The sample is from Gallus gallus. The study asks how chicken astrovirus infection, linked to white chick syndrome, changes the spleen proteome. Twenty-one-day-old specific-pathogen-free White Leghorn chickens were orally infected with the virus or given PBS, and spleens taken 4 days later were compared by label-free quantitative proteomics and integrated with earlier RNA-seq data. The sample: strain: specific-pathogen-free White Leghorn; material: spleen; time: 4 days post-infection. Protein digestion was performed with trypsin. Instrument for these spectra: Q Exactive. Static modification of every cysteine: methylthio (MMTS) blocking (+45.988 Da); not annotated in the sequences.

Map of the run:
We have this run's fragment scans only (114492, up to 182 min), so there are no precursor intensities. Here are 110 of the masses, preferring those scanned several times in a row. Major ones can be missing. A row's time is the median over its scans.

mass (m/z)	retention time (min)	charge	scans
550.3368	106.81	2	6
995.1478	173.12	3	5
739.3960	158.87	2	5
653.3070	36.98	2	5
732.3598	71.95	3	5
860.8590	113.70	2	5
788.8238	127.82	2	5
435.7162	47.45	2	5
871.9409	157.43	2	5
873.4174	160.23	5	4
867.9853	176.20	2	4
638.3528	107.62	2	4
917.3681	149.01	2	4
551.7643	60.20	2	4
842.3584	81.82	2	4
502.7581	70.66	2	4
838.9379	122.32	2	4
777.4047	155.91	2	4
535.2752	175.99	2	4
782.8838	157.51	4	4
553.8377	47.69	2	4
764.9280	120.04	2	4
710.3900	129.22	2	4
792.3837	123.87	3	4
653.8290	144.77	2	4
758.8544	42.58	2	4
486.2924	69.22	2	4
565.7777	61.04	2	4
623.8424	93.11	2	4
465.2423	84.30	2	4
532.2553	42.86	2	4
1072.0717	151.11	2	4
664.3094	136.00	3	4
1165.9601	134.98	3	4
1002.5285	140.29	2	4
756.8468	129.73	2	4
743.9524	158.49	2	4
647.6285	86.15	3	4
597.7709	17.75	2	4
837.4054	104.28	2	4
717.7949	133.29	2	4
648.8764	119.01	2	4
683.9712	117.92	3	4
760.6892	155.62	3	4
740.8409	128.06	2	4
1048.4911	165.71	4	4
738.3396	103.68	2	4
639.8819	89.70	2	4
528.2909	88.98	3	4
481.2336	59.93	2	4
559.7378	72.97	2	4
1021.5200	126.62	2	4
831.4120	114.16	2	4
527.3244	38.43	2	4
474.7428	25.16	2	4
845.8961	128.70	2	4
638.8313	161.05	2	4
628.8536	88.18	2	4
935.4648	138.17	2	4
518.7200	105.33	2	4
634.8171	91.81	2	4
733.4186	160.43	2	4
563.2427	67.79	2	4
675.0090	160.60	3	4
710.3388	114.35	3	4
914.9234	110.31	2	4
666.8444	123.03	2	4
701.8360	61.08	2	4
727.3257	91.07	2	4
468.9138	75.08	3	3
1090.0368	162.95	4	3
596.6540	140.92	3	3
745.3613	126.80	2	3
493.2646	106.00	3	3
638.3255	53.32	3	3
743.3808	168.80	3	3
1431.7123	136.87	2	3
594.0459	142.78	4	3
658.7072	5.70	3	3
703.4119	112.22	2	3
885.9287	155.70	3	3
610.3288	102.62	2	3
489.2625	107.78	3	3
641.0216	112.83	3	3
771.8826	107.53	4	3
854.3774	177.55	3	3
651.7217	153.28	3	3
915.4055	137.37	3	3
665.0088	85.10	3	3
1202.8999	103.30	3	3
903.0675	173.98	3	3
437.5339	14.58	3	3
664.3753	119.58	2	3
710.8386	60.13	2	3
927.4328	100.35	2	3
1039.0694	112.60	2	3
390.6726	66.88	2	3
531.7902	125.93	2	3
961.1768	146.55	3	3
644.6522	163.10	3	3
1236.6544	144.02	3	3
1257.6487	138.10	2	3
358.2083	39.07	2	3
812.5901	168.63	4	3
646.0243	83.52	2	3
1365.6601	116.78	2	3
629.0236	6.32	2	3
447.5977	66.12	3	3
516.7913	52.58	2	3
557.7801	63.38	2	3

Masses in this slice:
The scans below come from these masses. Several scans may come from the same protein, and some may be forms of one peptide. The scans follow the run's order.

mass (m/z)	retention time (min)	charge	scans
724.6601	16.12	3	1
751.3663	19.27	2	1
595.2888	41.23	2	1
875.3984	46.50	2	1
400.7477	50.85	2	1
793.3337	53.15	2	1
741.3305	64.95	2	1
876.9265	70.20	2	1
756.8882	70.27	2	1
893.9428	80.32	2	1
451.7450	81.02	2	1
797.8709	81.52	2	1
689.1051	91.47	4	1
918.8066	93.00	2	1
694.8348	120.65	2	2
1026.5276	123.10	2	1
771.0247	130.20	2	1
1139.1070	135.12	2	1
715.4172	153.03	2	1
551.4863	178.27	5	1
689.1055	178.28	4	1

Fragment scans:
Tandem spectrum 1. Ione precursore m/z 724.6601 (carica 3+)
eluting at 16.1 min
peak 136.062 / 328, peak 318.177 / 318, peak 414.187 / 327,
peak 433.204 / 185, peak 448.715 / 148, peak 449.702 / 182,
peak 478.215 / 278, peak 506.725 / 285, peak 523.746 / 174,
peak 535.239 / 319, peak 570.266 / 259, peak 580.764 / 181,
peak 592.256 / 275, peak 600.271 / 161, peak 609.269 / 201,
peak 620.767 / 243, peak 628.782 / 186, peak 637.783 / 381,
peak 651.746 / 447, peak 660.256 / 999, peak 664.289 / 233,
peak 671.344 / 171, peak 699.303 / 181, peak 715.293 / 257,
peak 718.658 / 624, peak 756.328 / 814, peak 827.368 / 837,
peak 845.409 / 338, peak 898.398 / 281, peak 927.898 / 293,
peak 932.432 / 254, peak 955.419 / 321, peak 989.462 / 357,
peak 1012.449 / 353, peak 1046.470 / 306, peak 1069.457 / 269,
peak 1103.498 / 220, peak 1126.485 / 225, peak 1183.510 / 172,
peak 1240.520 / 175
Fragment annotation: y4 (318.177) | y5 (433.204) | y6 (570.266) | y7 (699.303) | y8 (756.328) | y9 (827.368) | y9++ (414.187) | y10 (898.398) | y10++ (449.702) | y11 (955.419) | y11++ (478.215) | y12 (1012.449) | y12++ (506.725) | y13 (1069.457) | y13++ (535.239) | y14 (1126.485) | y15 (1183.510) | y15++ (592.256) | y16 (1240.520) | y16++ (620.767) | y17++ (664.289) | b7 (671.344) | b9 (845.409) | b10 (932.432) | b11 (989.462) | b12 (1046.470) | b12++ (523.746) | b13 (1103.498) | b14++ (580.764) | b15++ (609.269) | b16++ (637.783) | b22++ (927.898) | b15-H2O++ (600.271) | b16-H2O++ (628.782) | p-H2O+++ (718.658)
Assignment: RPGSVSSSSSGGGGGGAAGEHDGGGK
Confidence in the match: 0.99
Protein: Interferon regulatory factor 2 binding protein 2 (IRF2BP2, A0A8V0XZF3)

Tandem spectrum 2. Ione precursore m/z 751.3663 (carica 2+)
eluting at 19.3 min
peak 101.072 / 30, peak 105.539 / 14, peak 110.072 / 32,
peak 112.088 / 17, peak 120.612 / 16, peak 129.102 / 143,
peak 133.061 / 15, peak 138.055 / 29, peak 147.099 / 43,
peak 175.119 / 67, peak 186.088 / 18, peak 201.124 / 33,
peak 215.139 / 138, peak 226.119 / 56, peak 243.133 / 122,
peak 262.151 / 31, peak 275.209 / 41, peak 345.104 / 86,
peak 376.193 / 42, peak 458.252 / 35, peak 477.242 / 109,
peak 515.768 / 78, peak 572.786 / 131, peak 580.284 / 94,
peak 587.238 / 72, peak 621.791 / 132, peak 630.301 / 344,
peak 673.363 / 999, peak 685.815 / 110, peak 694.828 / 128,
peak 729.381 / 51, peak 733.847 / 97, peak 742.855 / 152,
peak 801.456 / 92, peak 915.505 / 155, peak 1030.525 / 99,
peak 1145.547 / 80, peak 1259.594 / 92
Fragment annotation: y1 (175.119) | y2 (262.151) | y3 (376.193) | y4 (477.242) | y6 (673.363) | y7 (801.456) | y8 (915.505) | y8++ (458.252) | y9 (1030.525) | y9++ (515.768) | y10 (1145.547) | y11 (1259.594) | y11++ (630.301) | y12++ (694.828) | b2 (243.133) | b5 (587.238) | y11-NH3++ (621.791) | y12-H2O++ (685.815) | a2 (215.139) | p-NH3++ (742.855) | internal VT (201.124) | internal NN[Deamidated]D (345.104) | immonium R-NH3 (112.088)
Assignment: LENN[Deamidated]DNKPVTNSR
Confidence in the match: 0.80
Other candidates: LEN[Deamidated]NDNKPVTNSR (prob. 0.15)
Protein: YTH domain-containing family protein (YTHDF3, A0A8V0XFA0)

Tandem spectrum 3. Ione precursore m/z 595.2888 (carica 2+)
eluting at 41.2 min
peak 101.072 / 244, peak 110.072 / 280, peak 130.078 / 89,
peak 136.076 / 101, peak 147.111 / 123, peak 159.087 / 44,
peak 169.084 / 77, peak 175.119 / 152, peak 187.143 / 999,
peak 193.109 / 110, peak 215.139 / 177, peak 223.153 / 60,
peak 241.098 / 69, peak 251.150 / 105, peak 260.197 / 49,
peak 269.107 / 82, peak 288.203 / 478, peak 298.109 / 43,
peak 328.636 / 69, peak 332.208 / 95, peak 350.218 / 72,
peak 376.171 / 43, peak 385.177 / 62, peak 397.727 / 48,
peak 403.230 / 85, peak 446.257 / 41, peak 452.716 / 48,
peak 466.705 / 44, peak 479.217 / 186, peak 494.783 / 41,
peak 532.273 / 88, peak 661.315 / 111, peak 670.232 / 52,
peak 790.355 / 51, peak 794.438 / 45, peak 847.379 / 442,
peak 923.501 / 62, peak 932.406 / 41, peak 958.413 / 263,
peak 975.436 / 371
Fragment annotation: y1 (175.119) | y2 (288.203) | y3 (403.230) | y4 (532.273) | y5 (661.315) | y6 (790.355) | y7 (847.379) | y8 (975.436) | b2 (215.139) | y8-NH3 (958.413) | y8-H2O++ (479.217) | a2 (187.143) | immonium Q (101.072)
Assignment: TIQGEEEDLR
Confidence in the match: 0.99
Protein: NSF attachment protein alpha (NAPA, A0A1D5NUZ0)

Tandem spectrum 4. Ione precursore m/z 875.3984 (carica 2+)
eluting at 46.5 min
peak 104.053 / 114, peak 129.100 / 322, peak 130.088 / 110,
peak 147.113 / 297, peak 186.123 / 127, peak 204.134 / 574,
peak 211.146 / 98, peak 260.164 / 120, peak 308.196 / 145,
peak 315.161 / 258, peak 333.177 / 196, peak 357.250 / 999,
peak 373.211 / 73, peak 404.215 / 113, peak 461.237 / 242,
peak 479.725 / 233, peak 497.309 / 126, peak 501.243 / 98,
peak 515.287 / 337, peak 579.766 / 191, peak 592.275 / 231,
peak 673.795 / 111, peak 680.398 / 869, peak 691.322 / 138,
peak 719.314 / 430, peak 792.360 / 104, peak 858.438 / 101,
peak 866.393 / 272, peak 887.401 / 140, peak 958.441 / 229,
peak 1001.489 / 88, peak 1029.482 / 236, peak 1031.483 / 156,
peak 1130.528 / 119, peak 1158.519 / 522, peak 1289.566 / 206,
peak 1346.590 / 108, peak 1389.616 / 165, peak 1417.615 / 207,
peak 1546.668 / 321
Fragment annotation: y1 (147.113) | y2 (204.134) | y3 (333.177) | y4 (404.215) | y5 (461.237) | y6 (592.275) | y8 (792.360) | y11 (1031.483) | b5 (501.243) | b7 (719.314) | b9 (887.401) | b10 (958.441) | b10++ (479.725) | b11 (1029.482) | b12 (1158.519) | b12++ (579.766) | b13 (1289.566) | b14 (1346.590) | b14++ (673.795) | b15 (1417.615) | b16 (1546.668) | y1-NH3 (130.088) | y2-H2O (186.123) | a7 (691.322) | a11 (1001.489) | a12 (1130.528) | p-H2O++ (866.393) | immonium M (104.053)
Assignment: RGSAESMPAAAEMGAEGK
Confidence in the match: 0.99
Protein: Interferon regulatory factor 2 binding protein 2 (IRF2BP2, A0A8V0XZF3)

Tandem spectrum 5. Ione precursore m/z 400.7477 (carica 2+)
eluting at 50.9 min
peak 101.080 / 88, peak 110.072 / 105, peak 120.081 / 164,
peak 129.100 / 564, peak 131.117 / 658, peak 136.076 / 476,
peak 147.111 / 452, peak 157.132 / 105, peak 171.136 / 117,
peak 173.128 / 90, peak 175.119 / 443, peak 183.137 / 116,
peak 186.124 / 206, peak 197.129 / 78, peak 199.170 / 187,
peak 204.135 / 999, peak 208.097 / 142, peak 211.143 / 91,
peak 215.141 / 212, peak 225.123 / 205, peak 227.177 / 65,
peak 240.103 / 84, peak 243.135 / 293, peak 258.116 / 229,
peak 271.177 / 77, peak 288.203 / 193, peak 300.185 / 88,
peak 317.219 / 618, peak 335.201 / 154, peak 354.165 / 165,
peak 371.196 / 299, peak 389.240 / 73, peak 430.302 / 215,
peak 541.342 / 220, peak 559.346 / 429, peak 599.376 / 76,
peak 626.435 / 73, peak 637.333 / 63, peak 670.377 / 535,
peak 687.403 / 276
Fragment annotation: y1 (147.111) | y2 (204.135) | y3 (317.219) | y4 (430.302) | y5 (559.346) | y6 (687.403) | b3 (371.196) | y2-H2O (186.124) | y6-NH3 (670.377) | y6-H2O++ (335.201) | b2-NH3 (225.123) | b3-NH3 (354.165) | internal EL-CO (215.141) | internal LL (227.177) | internal EL (243.135)
Assignment: LQELLGK
Confidence in the match: 0.95
Protein: Small ribosomal subunit protein eS25 (SLC37A4, A0A8V1A7V4)

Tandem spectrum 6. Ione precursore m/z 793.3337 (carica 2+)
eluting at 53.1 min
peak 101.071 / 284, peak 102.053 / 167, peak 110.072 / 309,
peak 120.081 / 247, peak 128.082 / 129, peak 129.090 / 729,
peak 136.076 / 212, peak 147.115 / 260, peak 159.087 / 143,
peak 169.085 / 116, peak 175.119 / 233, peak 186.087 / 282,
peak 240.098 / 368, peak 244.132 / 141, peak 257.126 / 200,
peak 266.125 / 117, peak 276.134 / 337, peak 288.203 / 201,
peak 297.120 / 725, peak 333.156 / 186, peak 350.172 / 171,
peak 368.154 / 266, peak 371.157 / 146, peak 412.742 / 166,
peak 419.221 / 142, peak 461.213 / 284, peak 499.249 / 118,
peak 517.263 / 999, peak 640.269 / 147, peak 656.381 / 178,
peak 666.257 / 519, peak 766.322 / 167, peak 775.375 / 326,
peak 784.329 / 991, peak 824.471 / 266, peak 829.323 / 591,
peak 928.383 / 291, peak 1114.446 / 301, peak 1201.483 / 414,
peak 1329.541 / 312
Fragment annotation: y1 (147.115) | y5 (517.263) | y6 (666.257) | y7 (829.323) | y8 (928.383) | y10 (1114.446) | y11 (1201.483) | y13 (1329.541) | b2 (257.126) | y5-H2O (499.249) | b2-NH3 (240.098) | b3-NH3 (297.120) | b4-NH3 (368.154) | b7-H2O (640.269) | a1 (101.071) | p-H2O++ (784.329) | internal QG (186.087) | internal PSGE (371.157) | immonium E (102.053) | immonium Y (136.076)
Assignment: QQGASGEVYCPSGEK
Confidence in the match: 0.99
Protein: Interferon regulatory factor 2 binding protein 2 (IRF2BP2, A0A8V0XZF3)

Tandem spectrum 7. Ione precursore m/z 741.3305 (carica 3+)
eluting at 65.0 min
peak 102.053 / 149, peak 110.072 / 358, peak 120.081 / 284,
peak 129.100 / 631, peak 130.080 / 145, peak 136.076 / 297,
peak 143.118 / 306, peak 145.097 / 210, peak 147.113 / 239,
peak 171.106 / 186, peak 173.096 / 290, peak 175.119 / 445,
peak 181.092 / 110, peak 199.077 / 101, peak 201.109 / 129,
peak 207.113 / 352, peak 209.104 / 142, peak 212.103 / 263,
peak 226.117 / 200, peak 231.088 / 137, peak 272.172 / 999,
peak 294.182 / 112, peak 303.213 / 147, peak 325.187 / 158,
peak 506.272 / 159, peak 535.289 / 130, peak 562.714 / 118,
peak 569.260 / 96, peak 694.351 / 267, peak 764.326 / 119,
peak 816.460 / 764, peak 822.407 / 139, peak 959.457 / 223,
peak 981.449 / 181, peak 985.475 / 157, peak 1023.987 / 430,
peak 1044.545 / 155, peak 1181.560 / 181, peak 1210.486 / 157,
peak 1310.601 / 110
Fragment annotation: y1 (175.119) | y4 (506.272) | y6 (694.351) | y7 (822.407) | y8 (985.475) | b10++ (562.714) | y11-NH3 (1310.601) | immonium H (110.072) | immonium Y (136.076)
Assignment: CPNPQTHANDIYQSTPAYR
Confidence in the match: 0.90
Protein: Tubulointerstitial nephritis antigen like 1 (TINAGL1, A0A8V0YZT4)

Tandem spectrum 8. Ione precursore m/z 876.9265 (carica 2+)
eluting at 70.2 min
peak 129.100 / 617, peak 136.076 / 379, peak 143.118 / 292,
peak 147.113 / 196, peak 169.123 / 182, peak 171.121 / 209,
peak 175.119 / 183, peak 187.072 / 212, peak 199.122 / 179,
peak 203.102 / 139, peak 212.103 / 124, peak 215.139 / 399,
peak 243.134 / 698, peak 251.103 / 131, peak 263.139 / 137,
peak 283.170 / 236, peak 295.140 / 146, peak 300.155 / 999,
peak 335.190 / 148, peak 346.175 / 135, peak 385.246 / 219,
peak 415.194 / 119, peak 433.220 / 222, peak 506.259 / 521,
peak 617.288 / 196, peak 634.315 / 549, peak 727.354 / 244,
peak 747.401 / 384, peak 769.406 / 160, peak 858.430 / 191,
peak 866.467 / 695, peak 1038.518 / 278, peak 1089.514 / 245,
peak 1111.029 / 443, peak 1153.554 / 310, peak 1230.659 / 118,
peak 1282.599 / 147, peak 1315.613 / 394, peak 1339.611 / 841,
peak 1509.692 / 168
Fragment annotation: y1 (147.113) | y3 (335.190) | y5 (506.259) | y6 (634.315) | y7 (747.401) | y9 (1038.518) | y10 (1153.554) | y11 (1282.599) | y12 (1339.611) | y14 (1509.692) | b2 (243.134) | b3 (300.155) | y6-NH3 (617.288) | y8-NH3 (858.430) | a2 (215.139) | internal EG (187.072) | immonium Y (136.076)
Assignment: LEGIGEDYQIQGNSTK picked at isotope +1
Confidence in the match: 0.99
Protein: Paladin (PALD1, Q8JHZ8)

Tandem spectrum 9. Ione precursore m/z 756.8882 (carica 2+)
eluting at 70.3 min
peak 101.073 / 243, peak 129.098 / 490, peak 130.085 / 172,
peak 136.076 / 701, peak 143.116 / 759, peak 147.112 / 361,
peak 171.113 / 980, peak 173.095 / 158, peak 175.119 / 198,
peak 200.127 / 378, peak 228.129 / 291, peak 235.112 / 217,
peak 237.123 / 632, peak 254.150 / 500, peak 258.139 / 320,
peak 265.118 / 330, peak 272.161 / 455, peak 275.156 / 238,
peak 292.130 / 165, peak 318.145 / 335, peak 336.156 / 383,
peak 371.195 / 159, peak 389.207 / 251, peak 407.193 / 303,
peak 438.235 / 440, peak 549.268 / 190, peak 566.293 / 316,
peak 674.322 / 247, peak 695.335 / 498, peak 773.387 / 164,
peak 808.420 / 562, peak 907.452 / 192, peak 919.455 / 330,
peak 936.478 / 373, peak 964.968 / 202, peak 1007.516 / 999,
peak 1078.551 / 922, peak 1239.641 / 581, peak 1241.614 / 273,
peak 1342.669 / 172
Fragment annotation: y1 (147.112) | y3 (438.235) | y4 (566.293) | y5 (695.335) | y6 (808.420) | y7 (936.478) | y8 (1007.516) | y9 (1078.551) | y10 (1241.614) | y11 (1342.669) | b2 (171.113) | b3 (272.161) | y1-NH3 (130.085) | y4-NH3 (549.268) | y7-NH3 (919.455) | b3-H2O (254.150) | a2 (143.116) | internal TY-CO (237.123) | internal TY (265.118) | internal QY (292.130) | internal ATY-H2O (318.145) | internal ATY (336.156) | internal QLE (371.195) | internal ATYA (407.193) | immonium Y (136.076)
Assignment: VATYAAQLEQYQK
Confidence in the match: 0.99
Protein: NSF attachment protein alpha (NAPA, A0A1D5NUZ0)

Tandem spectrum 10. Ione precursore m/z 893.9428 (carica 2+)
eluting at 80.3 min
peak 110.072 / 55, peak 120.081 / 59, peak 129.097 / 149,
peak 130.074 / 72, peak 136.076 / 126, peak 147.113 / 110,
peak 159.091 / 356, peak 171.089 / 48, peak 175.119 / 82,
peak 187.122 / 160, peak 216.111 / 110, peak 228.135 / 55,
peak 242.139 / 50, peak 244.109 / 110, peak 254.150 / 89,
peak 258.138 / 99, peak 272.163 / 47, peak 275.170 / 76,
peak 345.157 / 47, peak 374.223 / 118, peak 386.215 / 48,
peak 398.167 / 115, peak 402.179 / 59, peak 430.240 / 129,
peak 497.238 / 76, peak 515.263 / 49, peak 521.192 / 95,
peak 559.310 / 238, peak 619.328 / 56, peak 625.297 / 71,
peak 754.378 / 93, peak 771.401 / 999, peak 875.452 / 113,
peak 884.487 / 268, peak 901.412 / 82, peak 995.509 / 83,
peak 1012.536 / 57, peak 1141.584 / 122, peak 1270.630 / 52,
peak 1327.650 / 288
Fragment annotation: y1 (147.113) | y2 (275.170) | y7 (771.401) | y8 (884.487) | y9 (1012.536) | y10 (1141.584) | y11 (1270.630) | y12 (1327.650) | b3 (272.163) | b5 (515.263) | b8 (901.412) | y7-NH3 (754.378) | y9-NH3 (995.509) | b3-H2O (254.150) | internal QV (228.135) | internal GW (244.109) | internal TGW (345.157) | internal PDGQ (398.167) | internal TGWG (402.179) | internal PDGQV (497.238) | internal PDGQVQ (625.297) | immonium W (159.091)
Assignment: ITGWGEEQLPDGQVQK picked at isotope +2
Confidence in the match: 0.99
Protein: Tubulointerstitial nephritis antigen like 1 (TINAGL1, A0A8V0YZT4)

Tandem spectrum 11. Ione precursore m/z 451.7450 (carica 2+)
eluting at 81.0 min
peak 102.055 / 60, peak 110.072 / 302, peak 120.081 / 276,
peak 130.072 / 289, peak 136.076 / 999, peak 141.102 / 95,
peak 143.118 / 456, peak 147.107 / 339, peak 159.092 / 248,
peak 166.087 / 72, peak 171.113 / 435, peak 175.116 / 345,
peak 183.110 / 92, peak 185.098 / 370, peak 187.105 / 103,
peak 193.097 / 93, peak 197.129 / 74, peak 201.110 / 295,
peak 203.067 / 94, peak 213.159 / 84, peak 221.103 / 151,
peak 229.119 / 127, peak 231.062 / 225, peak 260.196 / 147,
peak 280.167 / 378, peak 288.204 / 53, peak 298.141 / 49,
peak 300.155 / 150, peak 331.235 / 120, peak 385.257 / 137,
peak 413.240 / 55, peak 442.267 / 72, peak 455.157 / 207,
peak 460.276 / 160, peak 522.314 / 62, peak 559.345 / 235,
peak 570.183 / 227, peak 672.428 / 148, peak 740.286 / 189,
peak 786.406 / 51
Fragment annotation: no ion series assigned
Assignment: unidentified

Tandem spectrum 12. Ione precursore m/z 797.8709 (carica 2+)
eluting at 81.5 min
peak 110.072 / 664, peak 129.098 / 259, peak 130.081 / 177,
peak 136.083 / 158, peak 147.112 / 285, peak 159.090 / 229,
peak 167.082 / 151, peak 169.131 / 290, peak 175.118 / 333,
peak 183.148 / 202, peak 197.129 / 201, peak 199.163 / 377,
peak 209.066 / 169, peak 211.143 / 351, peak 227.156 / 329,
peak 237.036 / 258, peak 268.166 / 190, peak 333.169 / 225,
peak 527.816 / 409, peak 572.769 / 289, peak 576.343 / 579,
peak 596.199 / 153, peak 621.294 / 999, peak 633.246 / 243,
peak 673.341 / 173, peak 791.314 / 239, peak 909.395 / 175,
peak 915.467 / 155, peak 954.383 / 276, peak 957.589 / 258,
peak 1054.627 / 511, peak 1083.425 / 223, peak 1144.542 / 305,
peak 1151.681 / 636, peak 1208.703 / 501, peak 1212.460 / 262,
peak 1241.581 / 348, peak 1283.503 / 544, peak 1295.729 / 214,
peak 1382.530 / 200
Fragment annotation: y1 (147.112) | y5 (673.341) | y7 (915.467) | b2 (237.036) | b7-H2O (791.314) | immonium H (110.072)
Assignment: SCLTTQEIFNQHK
Confidence in the match: 0.90
Protein: Paladin (PALD1, Q8JHZ8)
Likely also present: GGPSSGPPPATVTLSLR (2+, m/z 797.44): y1 (175.118) | y10 (1054.627) | y11 (1151.681) | y12 (1208.703) | y13 (1295.729)

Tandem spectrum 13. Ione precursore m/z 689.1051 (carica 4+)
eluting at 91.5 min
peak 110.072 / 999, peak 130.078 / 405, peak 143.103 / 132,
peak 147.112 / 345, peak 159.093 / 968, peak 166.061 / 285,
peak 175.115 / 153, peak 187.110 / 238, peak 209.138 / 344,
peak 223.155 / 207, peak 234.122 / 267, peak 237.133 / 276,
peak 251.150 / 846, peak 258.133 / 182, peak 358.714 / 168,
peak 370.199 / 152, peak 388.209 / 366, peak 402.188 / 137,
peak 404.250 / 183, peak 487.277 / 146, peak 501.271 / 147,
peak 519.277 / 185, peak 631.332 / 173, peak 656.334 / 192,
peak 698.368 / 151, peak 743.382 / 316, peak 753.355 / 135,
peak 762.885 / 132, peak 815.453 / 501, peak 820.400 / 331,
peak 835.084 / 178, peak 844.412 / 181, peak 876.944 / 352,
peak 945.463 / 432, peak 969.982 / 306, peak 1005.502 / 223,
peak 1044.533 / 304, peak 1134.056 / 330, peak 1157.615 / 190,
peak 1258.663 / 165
Fragment annotation: y1 (147.112) | y4 (404.250) | y5 (519.277) | y6 (656.334) | y8 (844.412) | y9 (945.463) | y10 (1044.533) | y11 (1157.615) | y12 (1258.663) | y13++ (698.368) | y14++ (762.885) | y15++ (820.400) | y16++ (876.944) | y17++ (969.982) | y18++ (1005.502) | y23+++ (835.084) | b2 (251.150) | b3 (388.209) | b4 (487.277) | b6 (631.332) | b8 (815.453) | b9++ (501.271) | b3-H2O (370.199) | a2 (223.155) | internal HV-CO (209.138) | internal HV (237.133) | immonium H (110.072) | immonium W (159.093)
Assignment: LHHVSGLAWLDEHTLVTTSHDASVK
Confidence in the match: 0.99
Protein: WD repeat-containing protein 1 (WDR1, O93277)

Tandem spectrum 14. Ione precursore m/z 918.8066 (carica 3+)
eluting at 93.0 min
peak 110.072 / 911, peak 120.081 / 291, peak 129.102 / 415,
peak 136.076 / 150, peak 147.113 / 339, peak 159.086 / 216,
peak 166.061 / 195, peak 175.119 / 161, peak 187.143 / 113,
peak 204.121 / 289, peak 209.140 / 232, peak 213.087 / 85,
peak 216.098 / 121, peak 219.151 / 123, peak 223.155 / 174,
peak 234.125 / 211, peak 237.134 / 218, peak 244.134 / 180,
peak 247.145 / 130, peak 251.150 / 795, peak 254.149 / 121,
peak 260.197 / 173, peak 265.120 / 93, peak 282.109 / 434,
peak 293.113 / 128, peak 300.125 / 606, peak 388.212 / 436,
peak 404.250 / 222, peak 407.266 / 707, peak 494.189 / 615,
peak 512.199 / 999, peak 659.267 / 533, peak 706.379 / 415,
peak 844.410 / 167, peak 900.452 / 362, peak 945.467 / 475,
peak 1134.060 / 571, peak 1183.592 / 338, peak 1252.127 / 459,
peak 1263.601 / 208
Fragment annotation: y1 (147.113) | y4 (404.250) | y8 (844.410) | y9 (945.467) | y21++ (1134.060) | y22++ (1183.592) | y23++ (1252.127) | b2 (251.150) | b3 (388.212) | y1-H2O (129.102) | a2 (223.155) | immonium H (110.072)
Assignment: LHHVSGLAWLDEHTLVTTSHDASVK picked at isotope +1
Confidence in the match: 0.90
Protein: WD repeat-containing protein 1 (WDR1, O93277)

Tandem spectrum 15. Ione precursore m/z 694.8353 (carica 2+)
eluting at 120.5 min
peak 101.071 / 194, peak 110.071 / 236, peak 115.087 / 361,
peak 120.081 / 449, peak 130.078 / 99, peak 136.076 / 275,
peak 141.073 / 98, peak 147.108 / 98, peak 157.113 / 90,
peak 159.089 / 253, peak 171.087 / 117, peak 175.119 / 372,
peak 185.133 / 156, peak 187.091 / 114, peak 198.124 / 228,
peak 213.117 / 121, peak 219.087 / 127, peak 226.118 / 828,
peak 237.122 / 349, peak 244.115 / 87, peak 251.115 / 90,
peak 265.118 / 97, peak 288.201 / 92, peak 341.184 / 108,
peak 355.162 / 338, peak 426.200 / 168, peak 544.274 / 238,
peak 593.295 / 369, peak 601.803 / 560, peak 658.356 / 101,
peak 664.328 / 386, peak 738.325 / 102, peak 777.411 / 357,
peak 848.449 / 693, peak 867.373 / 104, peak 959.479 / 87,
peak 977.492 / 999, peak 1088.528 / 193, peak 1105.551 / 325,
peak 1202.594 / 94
Fragment annotation: y1 (175.119) | y2 (288.201) | y5 (664.328) | y6 (777.411) | y7 (848.449) | y8 (977.492) | y9 (1105.551) | y10 (1202.594) | y10++ (601.803) | y8-H2O (959.479) | y9-NH3 (1088.528) | y9-H2O++ (544.274) | y10-NH3++ (593.295) | internal PQ-CO (198.124) | internal PQ (226.118) | internal PQE (355.162) | internal PQEA (426.200) | immonium Q (101.071)
Assignment: ADPQEAINCLIR
Confidence in the match: 0.99
Protein: NSF attachment protein alpha (NAPA, A0A1D5NUZ0)

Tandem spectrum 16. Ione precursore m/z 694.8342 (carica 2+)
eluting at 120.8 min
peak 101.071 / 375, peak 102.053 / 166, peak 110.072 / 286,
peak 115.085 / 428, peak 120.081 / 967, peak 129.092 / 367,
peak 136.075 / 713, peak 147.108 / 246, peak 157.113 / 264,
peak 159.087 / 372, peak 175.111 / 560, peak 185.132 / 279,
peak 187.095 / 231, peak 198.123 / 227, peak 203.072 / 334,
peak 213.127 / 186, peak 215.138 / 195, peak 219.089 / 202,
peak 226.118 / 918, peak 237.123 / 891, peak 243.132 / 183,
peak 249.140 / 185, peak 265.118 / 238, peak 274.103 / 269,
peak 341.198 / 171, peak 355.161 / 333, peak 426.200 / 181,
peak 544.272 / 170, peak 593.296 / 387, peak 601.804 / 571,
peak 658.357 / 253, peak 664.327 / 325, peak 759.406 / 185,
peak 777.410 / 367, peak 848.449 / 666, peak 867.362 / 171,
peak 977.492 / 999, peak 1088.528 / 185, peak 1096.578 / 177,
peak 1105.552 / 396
The same precursor as scan 15 and at about the same time. The peaks in common include scan 15's y5, y6, y7, y8, y9 and y10++.
Fragment annotation: y5 (664.327) | y6 (777.410) | y7 (848.449) | y8 (977.492) | y9 (1105.552) | y10++ (601.804) | y9-NH3 (1088.528) | y9-H2O++ (544.272) | y10-NH3++ (593.296) | internal PQE (355.161) | internal PQEA (426.200) | immonium Q (101.071)
Assignment: ADPQEAINCLIR
Confidence in the match: 0.99
Protein: NSF attachment protein alpha (NAPA, A0A1D5NUZ0)

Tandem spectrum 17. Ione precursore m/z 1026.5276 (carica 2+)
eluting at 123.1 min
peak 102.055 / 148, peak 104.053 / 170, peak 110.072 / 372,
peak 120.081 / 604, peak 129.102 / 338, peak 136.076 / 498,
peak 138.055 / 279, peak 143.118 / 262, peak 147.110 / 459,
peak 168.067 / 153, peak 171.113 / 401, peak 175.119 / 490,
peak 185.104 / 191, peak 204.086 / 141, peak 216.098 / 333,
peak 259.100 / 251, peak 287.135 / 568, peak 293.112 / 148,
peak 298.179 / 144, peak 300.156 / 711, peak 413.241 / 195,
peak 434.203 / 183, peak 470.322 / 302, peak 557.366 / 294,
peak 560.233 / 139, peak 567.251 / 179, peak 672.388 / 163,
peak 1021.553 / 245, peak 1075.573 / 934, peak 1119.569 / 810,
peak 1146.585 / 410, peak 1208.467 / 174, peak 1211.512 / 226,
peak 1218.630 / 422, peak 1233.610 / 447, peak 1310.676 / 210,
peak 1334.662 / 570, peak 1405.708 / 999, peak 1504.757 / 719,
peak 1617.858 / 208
Fragment annotation: y1 (147.110) | y5 (557.366) | y6 (672.388) | y11 (1119.569) | y12 (1218.630) | b2 (171.113) | b3 (300.156) | b4 (413.241) | y1-H2O (129.102) | a2 (143.118) | immonium E (102.055) | immonium M (104.053) | immonium Y (136.076)
Assignment: AVEIYEQVGTSAMDSPLLK picked at isotope +1
Confidence in the match: 0.90
Protein: NSF attachment protein alpha (NAPA, A0A1D5NUZ0)
Likely also present: TNAFLVATSAPQAVLYNDR (2+, m/z 1026.03): y1 (175.119) | b2 (216.098) | b3 (287.135) | b4 (434.203) | y4 (567.251) | y10 (1146.585) | y12 (1334.662) | y13 (1405.708) | y15 (1617.858)

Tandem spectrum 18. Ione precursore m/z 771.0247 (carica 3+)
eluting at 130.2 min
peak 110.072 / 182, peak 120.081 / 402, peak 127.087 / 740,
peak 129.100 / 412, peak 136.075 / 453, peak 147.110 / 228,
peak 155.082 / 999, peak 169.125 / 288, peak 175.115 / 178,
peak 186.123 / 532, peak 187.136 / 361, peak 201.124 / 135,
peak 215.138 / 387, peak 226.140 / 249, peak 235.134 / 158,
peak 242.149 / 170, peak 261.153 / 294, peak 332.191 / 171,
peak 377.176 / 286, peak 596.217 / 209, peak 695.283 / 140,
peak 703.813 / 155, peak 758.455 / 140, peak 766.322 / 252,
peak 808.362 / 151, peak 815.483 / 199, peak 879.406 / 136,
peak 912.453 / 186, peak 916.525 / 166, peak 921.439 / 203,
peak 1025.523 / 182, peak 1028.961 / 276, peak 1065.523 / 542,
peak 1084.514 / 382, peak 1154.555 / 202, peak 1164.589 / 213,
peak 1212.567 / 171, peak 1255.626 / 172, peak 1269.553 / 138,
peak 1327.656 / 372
Fragment annotation: y1 (147.110) | y2 (261.153) | y3 (332.191) | y5 (596.217) | y6 (695.283) | y7 (766.322) | y8 (879.406) | y11 (1154.555) | y12 (1269.553) | y13++ (703.813) | y19++ (1028.961) | b2 (155.082) | y1-H2O (129.100) | a2 (127.087) | internal VT (201.124) | immonium H (110.072) | immonium F (120.081) | immonium Y (136.075)
Assignment: GPVTDLAYSHDGAFLAVCDANK picked at isotope +1
Confidence in the match: 0.99
Protein: WD repeat-containing protein 1 (WDR1, O93277)

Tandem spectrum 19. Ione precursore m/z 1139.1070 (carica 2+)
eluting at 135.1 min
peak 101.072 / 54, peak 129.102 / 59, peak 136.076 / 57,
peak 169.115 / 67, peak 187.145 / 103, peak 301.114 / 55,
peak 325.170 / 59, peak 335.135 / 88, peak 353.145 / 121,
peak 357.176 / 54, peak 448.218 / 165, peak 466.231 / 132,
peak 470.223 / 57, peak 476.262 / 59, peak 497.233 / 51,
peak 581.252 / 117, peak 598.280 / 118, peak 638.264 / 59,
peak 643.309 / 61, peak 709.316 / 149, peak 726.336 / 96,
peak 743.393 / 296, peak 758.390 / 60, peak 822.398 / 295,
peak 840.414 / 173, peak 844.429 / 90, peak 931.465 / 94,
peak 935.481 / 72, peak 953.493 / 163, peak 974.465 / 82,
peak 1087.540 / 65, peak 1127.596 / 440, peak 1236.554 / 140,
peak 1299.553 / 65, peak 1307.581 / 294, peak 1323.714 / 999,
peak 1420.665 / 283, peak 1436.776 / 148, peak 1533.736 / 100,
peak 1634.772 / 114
Fragment annotation: y6 (743.393) | y7 (844.429) | y8 (931.465) | y10 (1127.596) | y12 (1323.714) | y13 (1436.776) | b8 (840.414) | b9 (953.493) | y1-H2O (129.102) | b4-H2O (353.145) | b5-H2O (466.231) | b6-H2O (581.252) | b7-H2O (709.316) | b8-H2O (822.398) | b9-H2O (935.481) | internal LDQ (357.176) | internal PGSLD (470.223) | internal PGSLDQ (598.280) | immonium Q (101.072)
Assignment: EPGSLDQLIPVPVSTPEQLEK picked at isotope +1
Confidence in the match: 0.90
Protein: Paladin (PALD1, Q8JHZ8)

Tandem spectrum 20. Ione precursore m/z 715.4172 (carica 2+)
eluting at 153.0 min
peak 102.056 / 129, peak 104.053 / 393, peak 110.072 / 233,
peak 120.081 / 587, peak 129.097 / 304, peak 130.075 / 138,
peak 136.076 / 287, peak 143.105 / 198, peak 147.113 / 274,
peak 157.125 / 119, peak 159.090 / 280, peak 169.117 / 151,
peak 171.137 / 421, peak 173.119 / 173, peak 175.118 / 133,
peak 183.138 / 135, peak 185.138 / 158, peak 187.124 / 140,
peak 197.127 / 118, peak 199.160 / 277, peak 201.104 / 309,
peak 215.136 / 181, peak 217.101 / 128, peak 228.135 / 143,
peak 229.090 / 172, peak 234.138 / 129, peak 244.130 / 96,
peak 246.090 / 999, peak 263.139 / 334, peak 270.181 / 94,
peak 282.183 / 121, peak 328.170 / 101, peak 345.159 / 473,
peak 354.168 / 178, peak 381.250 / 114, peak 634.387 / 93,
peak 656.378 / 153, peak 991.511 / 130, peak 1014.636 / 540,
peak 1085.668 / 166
Fragment annotation: y1 (147.113) | y5 (634.387) | y9 (1014.636) | y10 (1085.668) | b2 (246.090) | b3 (345.159) | internal APL (282.183) | internal VAPL (381.250) | internal PLAVFQ (656.378) | immonium M (104.053) | immonium F (120.081)
Assignment: MNVAPLAVFQVLK
Confidence in the match: 0.90
Protein: Mitotic spindle organizing protein 2B (MZT2B, A0A8V0ZPM5)

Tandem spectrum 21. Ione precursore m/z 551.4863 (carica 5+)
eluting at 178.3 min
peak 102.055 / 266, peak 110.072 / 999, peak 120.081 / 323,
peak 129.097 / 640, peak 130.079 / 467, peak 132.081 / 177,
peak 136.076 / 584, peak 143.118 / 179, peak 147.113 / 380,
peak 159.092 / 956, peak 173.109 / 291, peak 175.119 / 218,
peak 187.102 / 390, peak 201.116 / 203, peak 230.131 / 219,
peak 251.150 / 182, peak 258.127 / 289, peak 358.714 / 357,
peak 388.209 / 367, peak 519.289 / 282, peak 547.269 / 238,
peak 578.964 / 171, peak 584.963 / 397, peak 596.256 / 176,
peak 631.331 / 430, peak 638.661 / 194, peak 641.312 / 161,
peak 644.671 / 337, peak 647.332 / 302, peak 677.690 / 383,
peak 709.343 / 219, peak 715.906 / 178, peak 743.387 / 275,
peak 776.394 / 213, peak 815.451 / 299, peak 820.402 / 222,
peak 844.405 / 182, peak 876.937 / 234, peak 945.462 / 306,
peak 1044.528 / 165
Same neutral mass as scan 13, in a different charge state, but 87 min later. The peaks in common include that scan's b6, b8, y1, y8, y9, y10, y15++ and y16++.
Fragment annotation: y1 (147.113) | y8 (844.405) | y9 (945.462) | y10 (1044.528) | y15++ (820.402) | y15+++ (547.269) | y16++ (876.937) | y16+++ (584.963) | b2 (251.150) | b3 (388.209) | b6 (631.331) | b8 (815.451) | immonium E (102.055) | immonium H (110.072) | immonium W (159.092)
Assignment: LHHVSGLAWLDEHTLVTTSHDASVK
Confidence in the match: 0.90
Protein: WD repeat-containing protein 1 (WDR1, O93277)

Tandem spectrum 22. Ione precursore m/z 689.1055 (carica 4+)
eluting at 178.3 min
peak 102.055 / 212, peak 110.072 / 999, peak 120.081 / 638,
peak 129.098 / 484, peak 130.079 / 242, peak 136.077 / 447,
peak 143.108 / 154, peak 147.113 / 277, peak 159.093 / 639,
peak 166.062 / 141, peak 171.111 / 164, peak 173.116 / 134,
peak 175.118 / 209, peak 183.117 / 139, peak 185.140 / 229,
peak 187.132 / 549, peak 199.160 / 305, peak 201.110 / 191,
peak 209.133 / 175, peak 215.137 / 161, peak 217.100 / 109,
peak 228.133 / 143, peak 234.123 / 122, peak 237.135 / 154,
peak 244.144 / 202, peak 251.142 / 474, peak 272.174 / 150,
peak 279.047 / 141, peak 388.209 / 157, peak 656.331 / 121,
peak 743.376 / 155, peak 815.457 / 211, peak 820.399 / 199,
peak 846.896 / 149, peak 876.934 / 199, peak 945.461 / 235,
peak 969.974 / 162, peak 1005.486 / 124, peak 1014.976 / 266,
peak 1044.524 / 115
The same precursor as scan 13, but 87 min later. The peaks in common include scan 13's y1, y6, y9, y10, y15++, y16++, y17++ and y18++.
Fragment annotation: y1 (147.113) | y6 (656.331) | y7 (743.376) | y9 (945.461) | y10 (1044.524) | y15++ (820.399) | y16++ (876.934) | y17++ (969.974) | y18++ (1005.486) | b3 (388.209) | b4++ (244.144) | b8 (815.457) | immonium E (102.055) | immonium H (110.072) | immonium W (159.093)
Assignment: LHHVSGLAWLDEHTLVTTSHDASVK
Confidence in the match: 0.90
Protein: WD repeat-containing protein 1 (WDR1, O93277)

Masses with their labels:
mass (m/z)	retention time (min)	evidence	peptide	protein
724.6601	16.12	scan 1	RPGSVSSSSSGGGGGGAAGEHDGGGK	IRF2BP2
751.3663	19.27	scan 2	LENN[Deamidated]DNKPVTNSR (site uncertain)	YTHDF3
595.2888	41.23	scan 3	TIQGEEEDLR	NAPA
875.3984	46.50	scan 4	RGSAESMPAAAEMGAEGK	IRF2BP2
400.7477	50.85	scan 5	LQELLGK	SLC37A4
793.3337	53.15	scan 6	QQGASGEVYCPSGEK	IRF2BP2
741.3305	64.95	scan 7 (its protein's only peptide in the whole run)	CPNPQTHANDIYQSTPAYR	TINAGL1 (rests on one peptide)
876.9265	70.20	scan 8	LEGIGEDYQIQGNSTK picked at isotope +1	PALD1
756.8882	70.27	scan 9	VATYAAQLEQYQK	NAPA
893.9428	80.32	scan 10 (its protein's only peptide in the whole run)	ITGWGEEQLPDGQVQK picked at isotope +2	TINAGL1 (rests on one peptide)
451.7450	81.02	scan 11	unassigned	-
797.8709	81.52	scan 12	SCLTTQEIFNQHK	PALD1
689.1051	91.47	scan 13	LHHVSGLAWLDEHTLVTTSHDASVK	WDR1
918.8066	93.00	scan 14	LHHVSGLAWLDEHTLVTTSHDASVK picked at isotope +1	WDR1
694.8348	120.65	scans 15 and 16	ADPQEAINCLIR	NAPA
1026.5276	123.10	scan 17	AVEIYEQVGTSAMDSPLLK picked at isotope +1	NAPA
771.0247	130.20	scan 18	GPVTDLAYSHDGAFLAVCDANK picked at isotope +1	WDR1
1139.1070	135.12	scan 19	EPGSLDQLIPVPVSTPEQLEK picked at isotope +1	PALD1
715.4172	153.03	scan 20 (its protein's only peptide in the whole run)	MNVAPLAVFQVLK	MZT2B (rests on one peptide)
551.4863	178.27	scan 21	LHHVSGLAWLDEHTLVTTSHDASVK	WDR1
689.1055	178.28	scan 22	LHHVSGLAWLDEHTLVTTSHDASVK	WDR1

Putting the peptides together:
- Scans 1, 4 and 6: 3 peptides of Interferon regulatory factor 2 binding protein 2 (IRF2BP2, A0A8V0XZF3). These scans cover residues 231-256, 259-276 and 527-541 of its 574 residues.
- Scans 3, 9, 15, 16 and 17: 4 peptides of NSF attachment protein alpha (NAPA, A0A1D5NUZ0). These scans cover residues 113-124, 186-217 and 304-313 of its 313 residues.
- Scans 7 and 10: 2 peptides of Tubulointerstitial nephritis antigen like 1 (TINAGL1, A0A8V0YZT4). These scans cover residues 324-342 and 401-416 of its 464 residues.
- Scans 8, 12 and 19: 3 peptides of Paladin (PALD1, Q8JHZ8). These scans cover residues 396-411, 563-583 and 614-626 of its 868 residues.
- Scans 13, 14, 18, 21 and 22: 2 peptides of WD repeat-containing protein 1 (WDR1, O93277). These scans cover residues 492-513 and 578-602 of its 609 residues.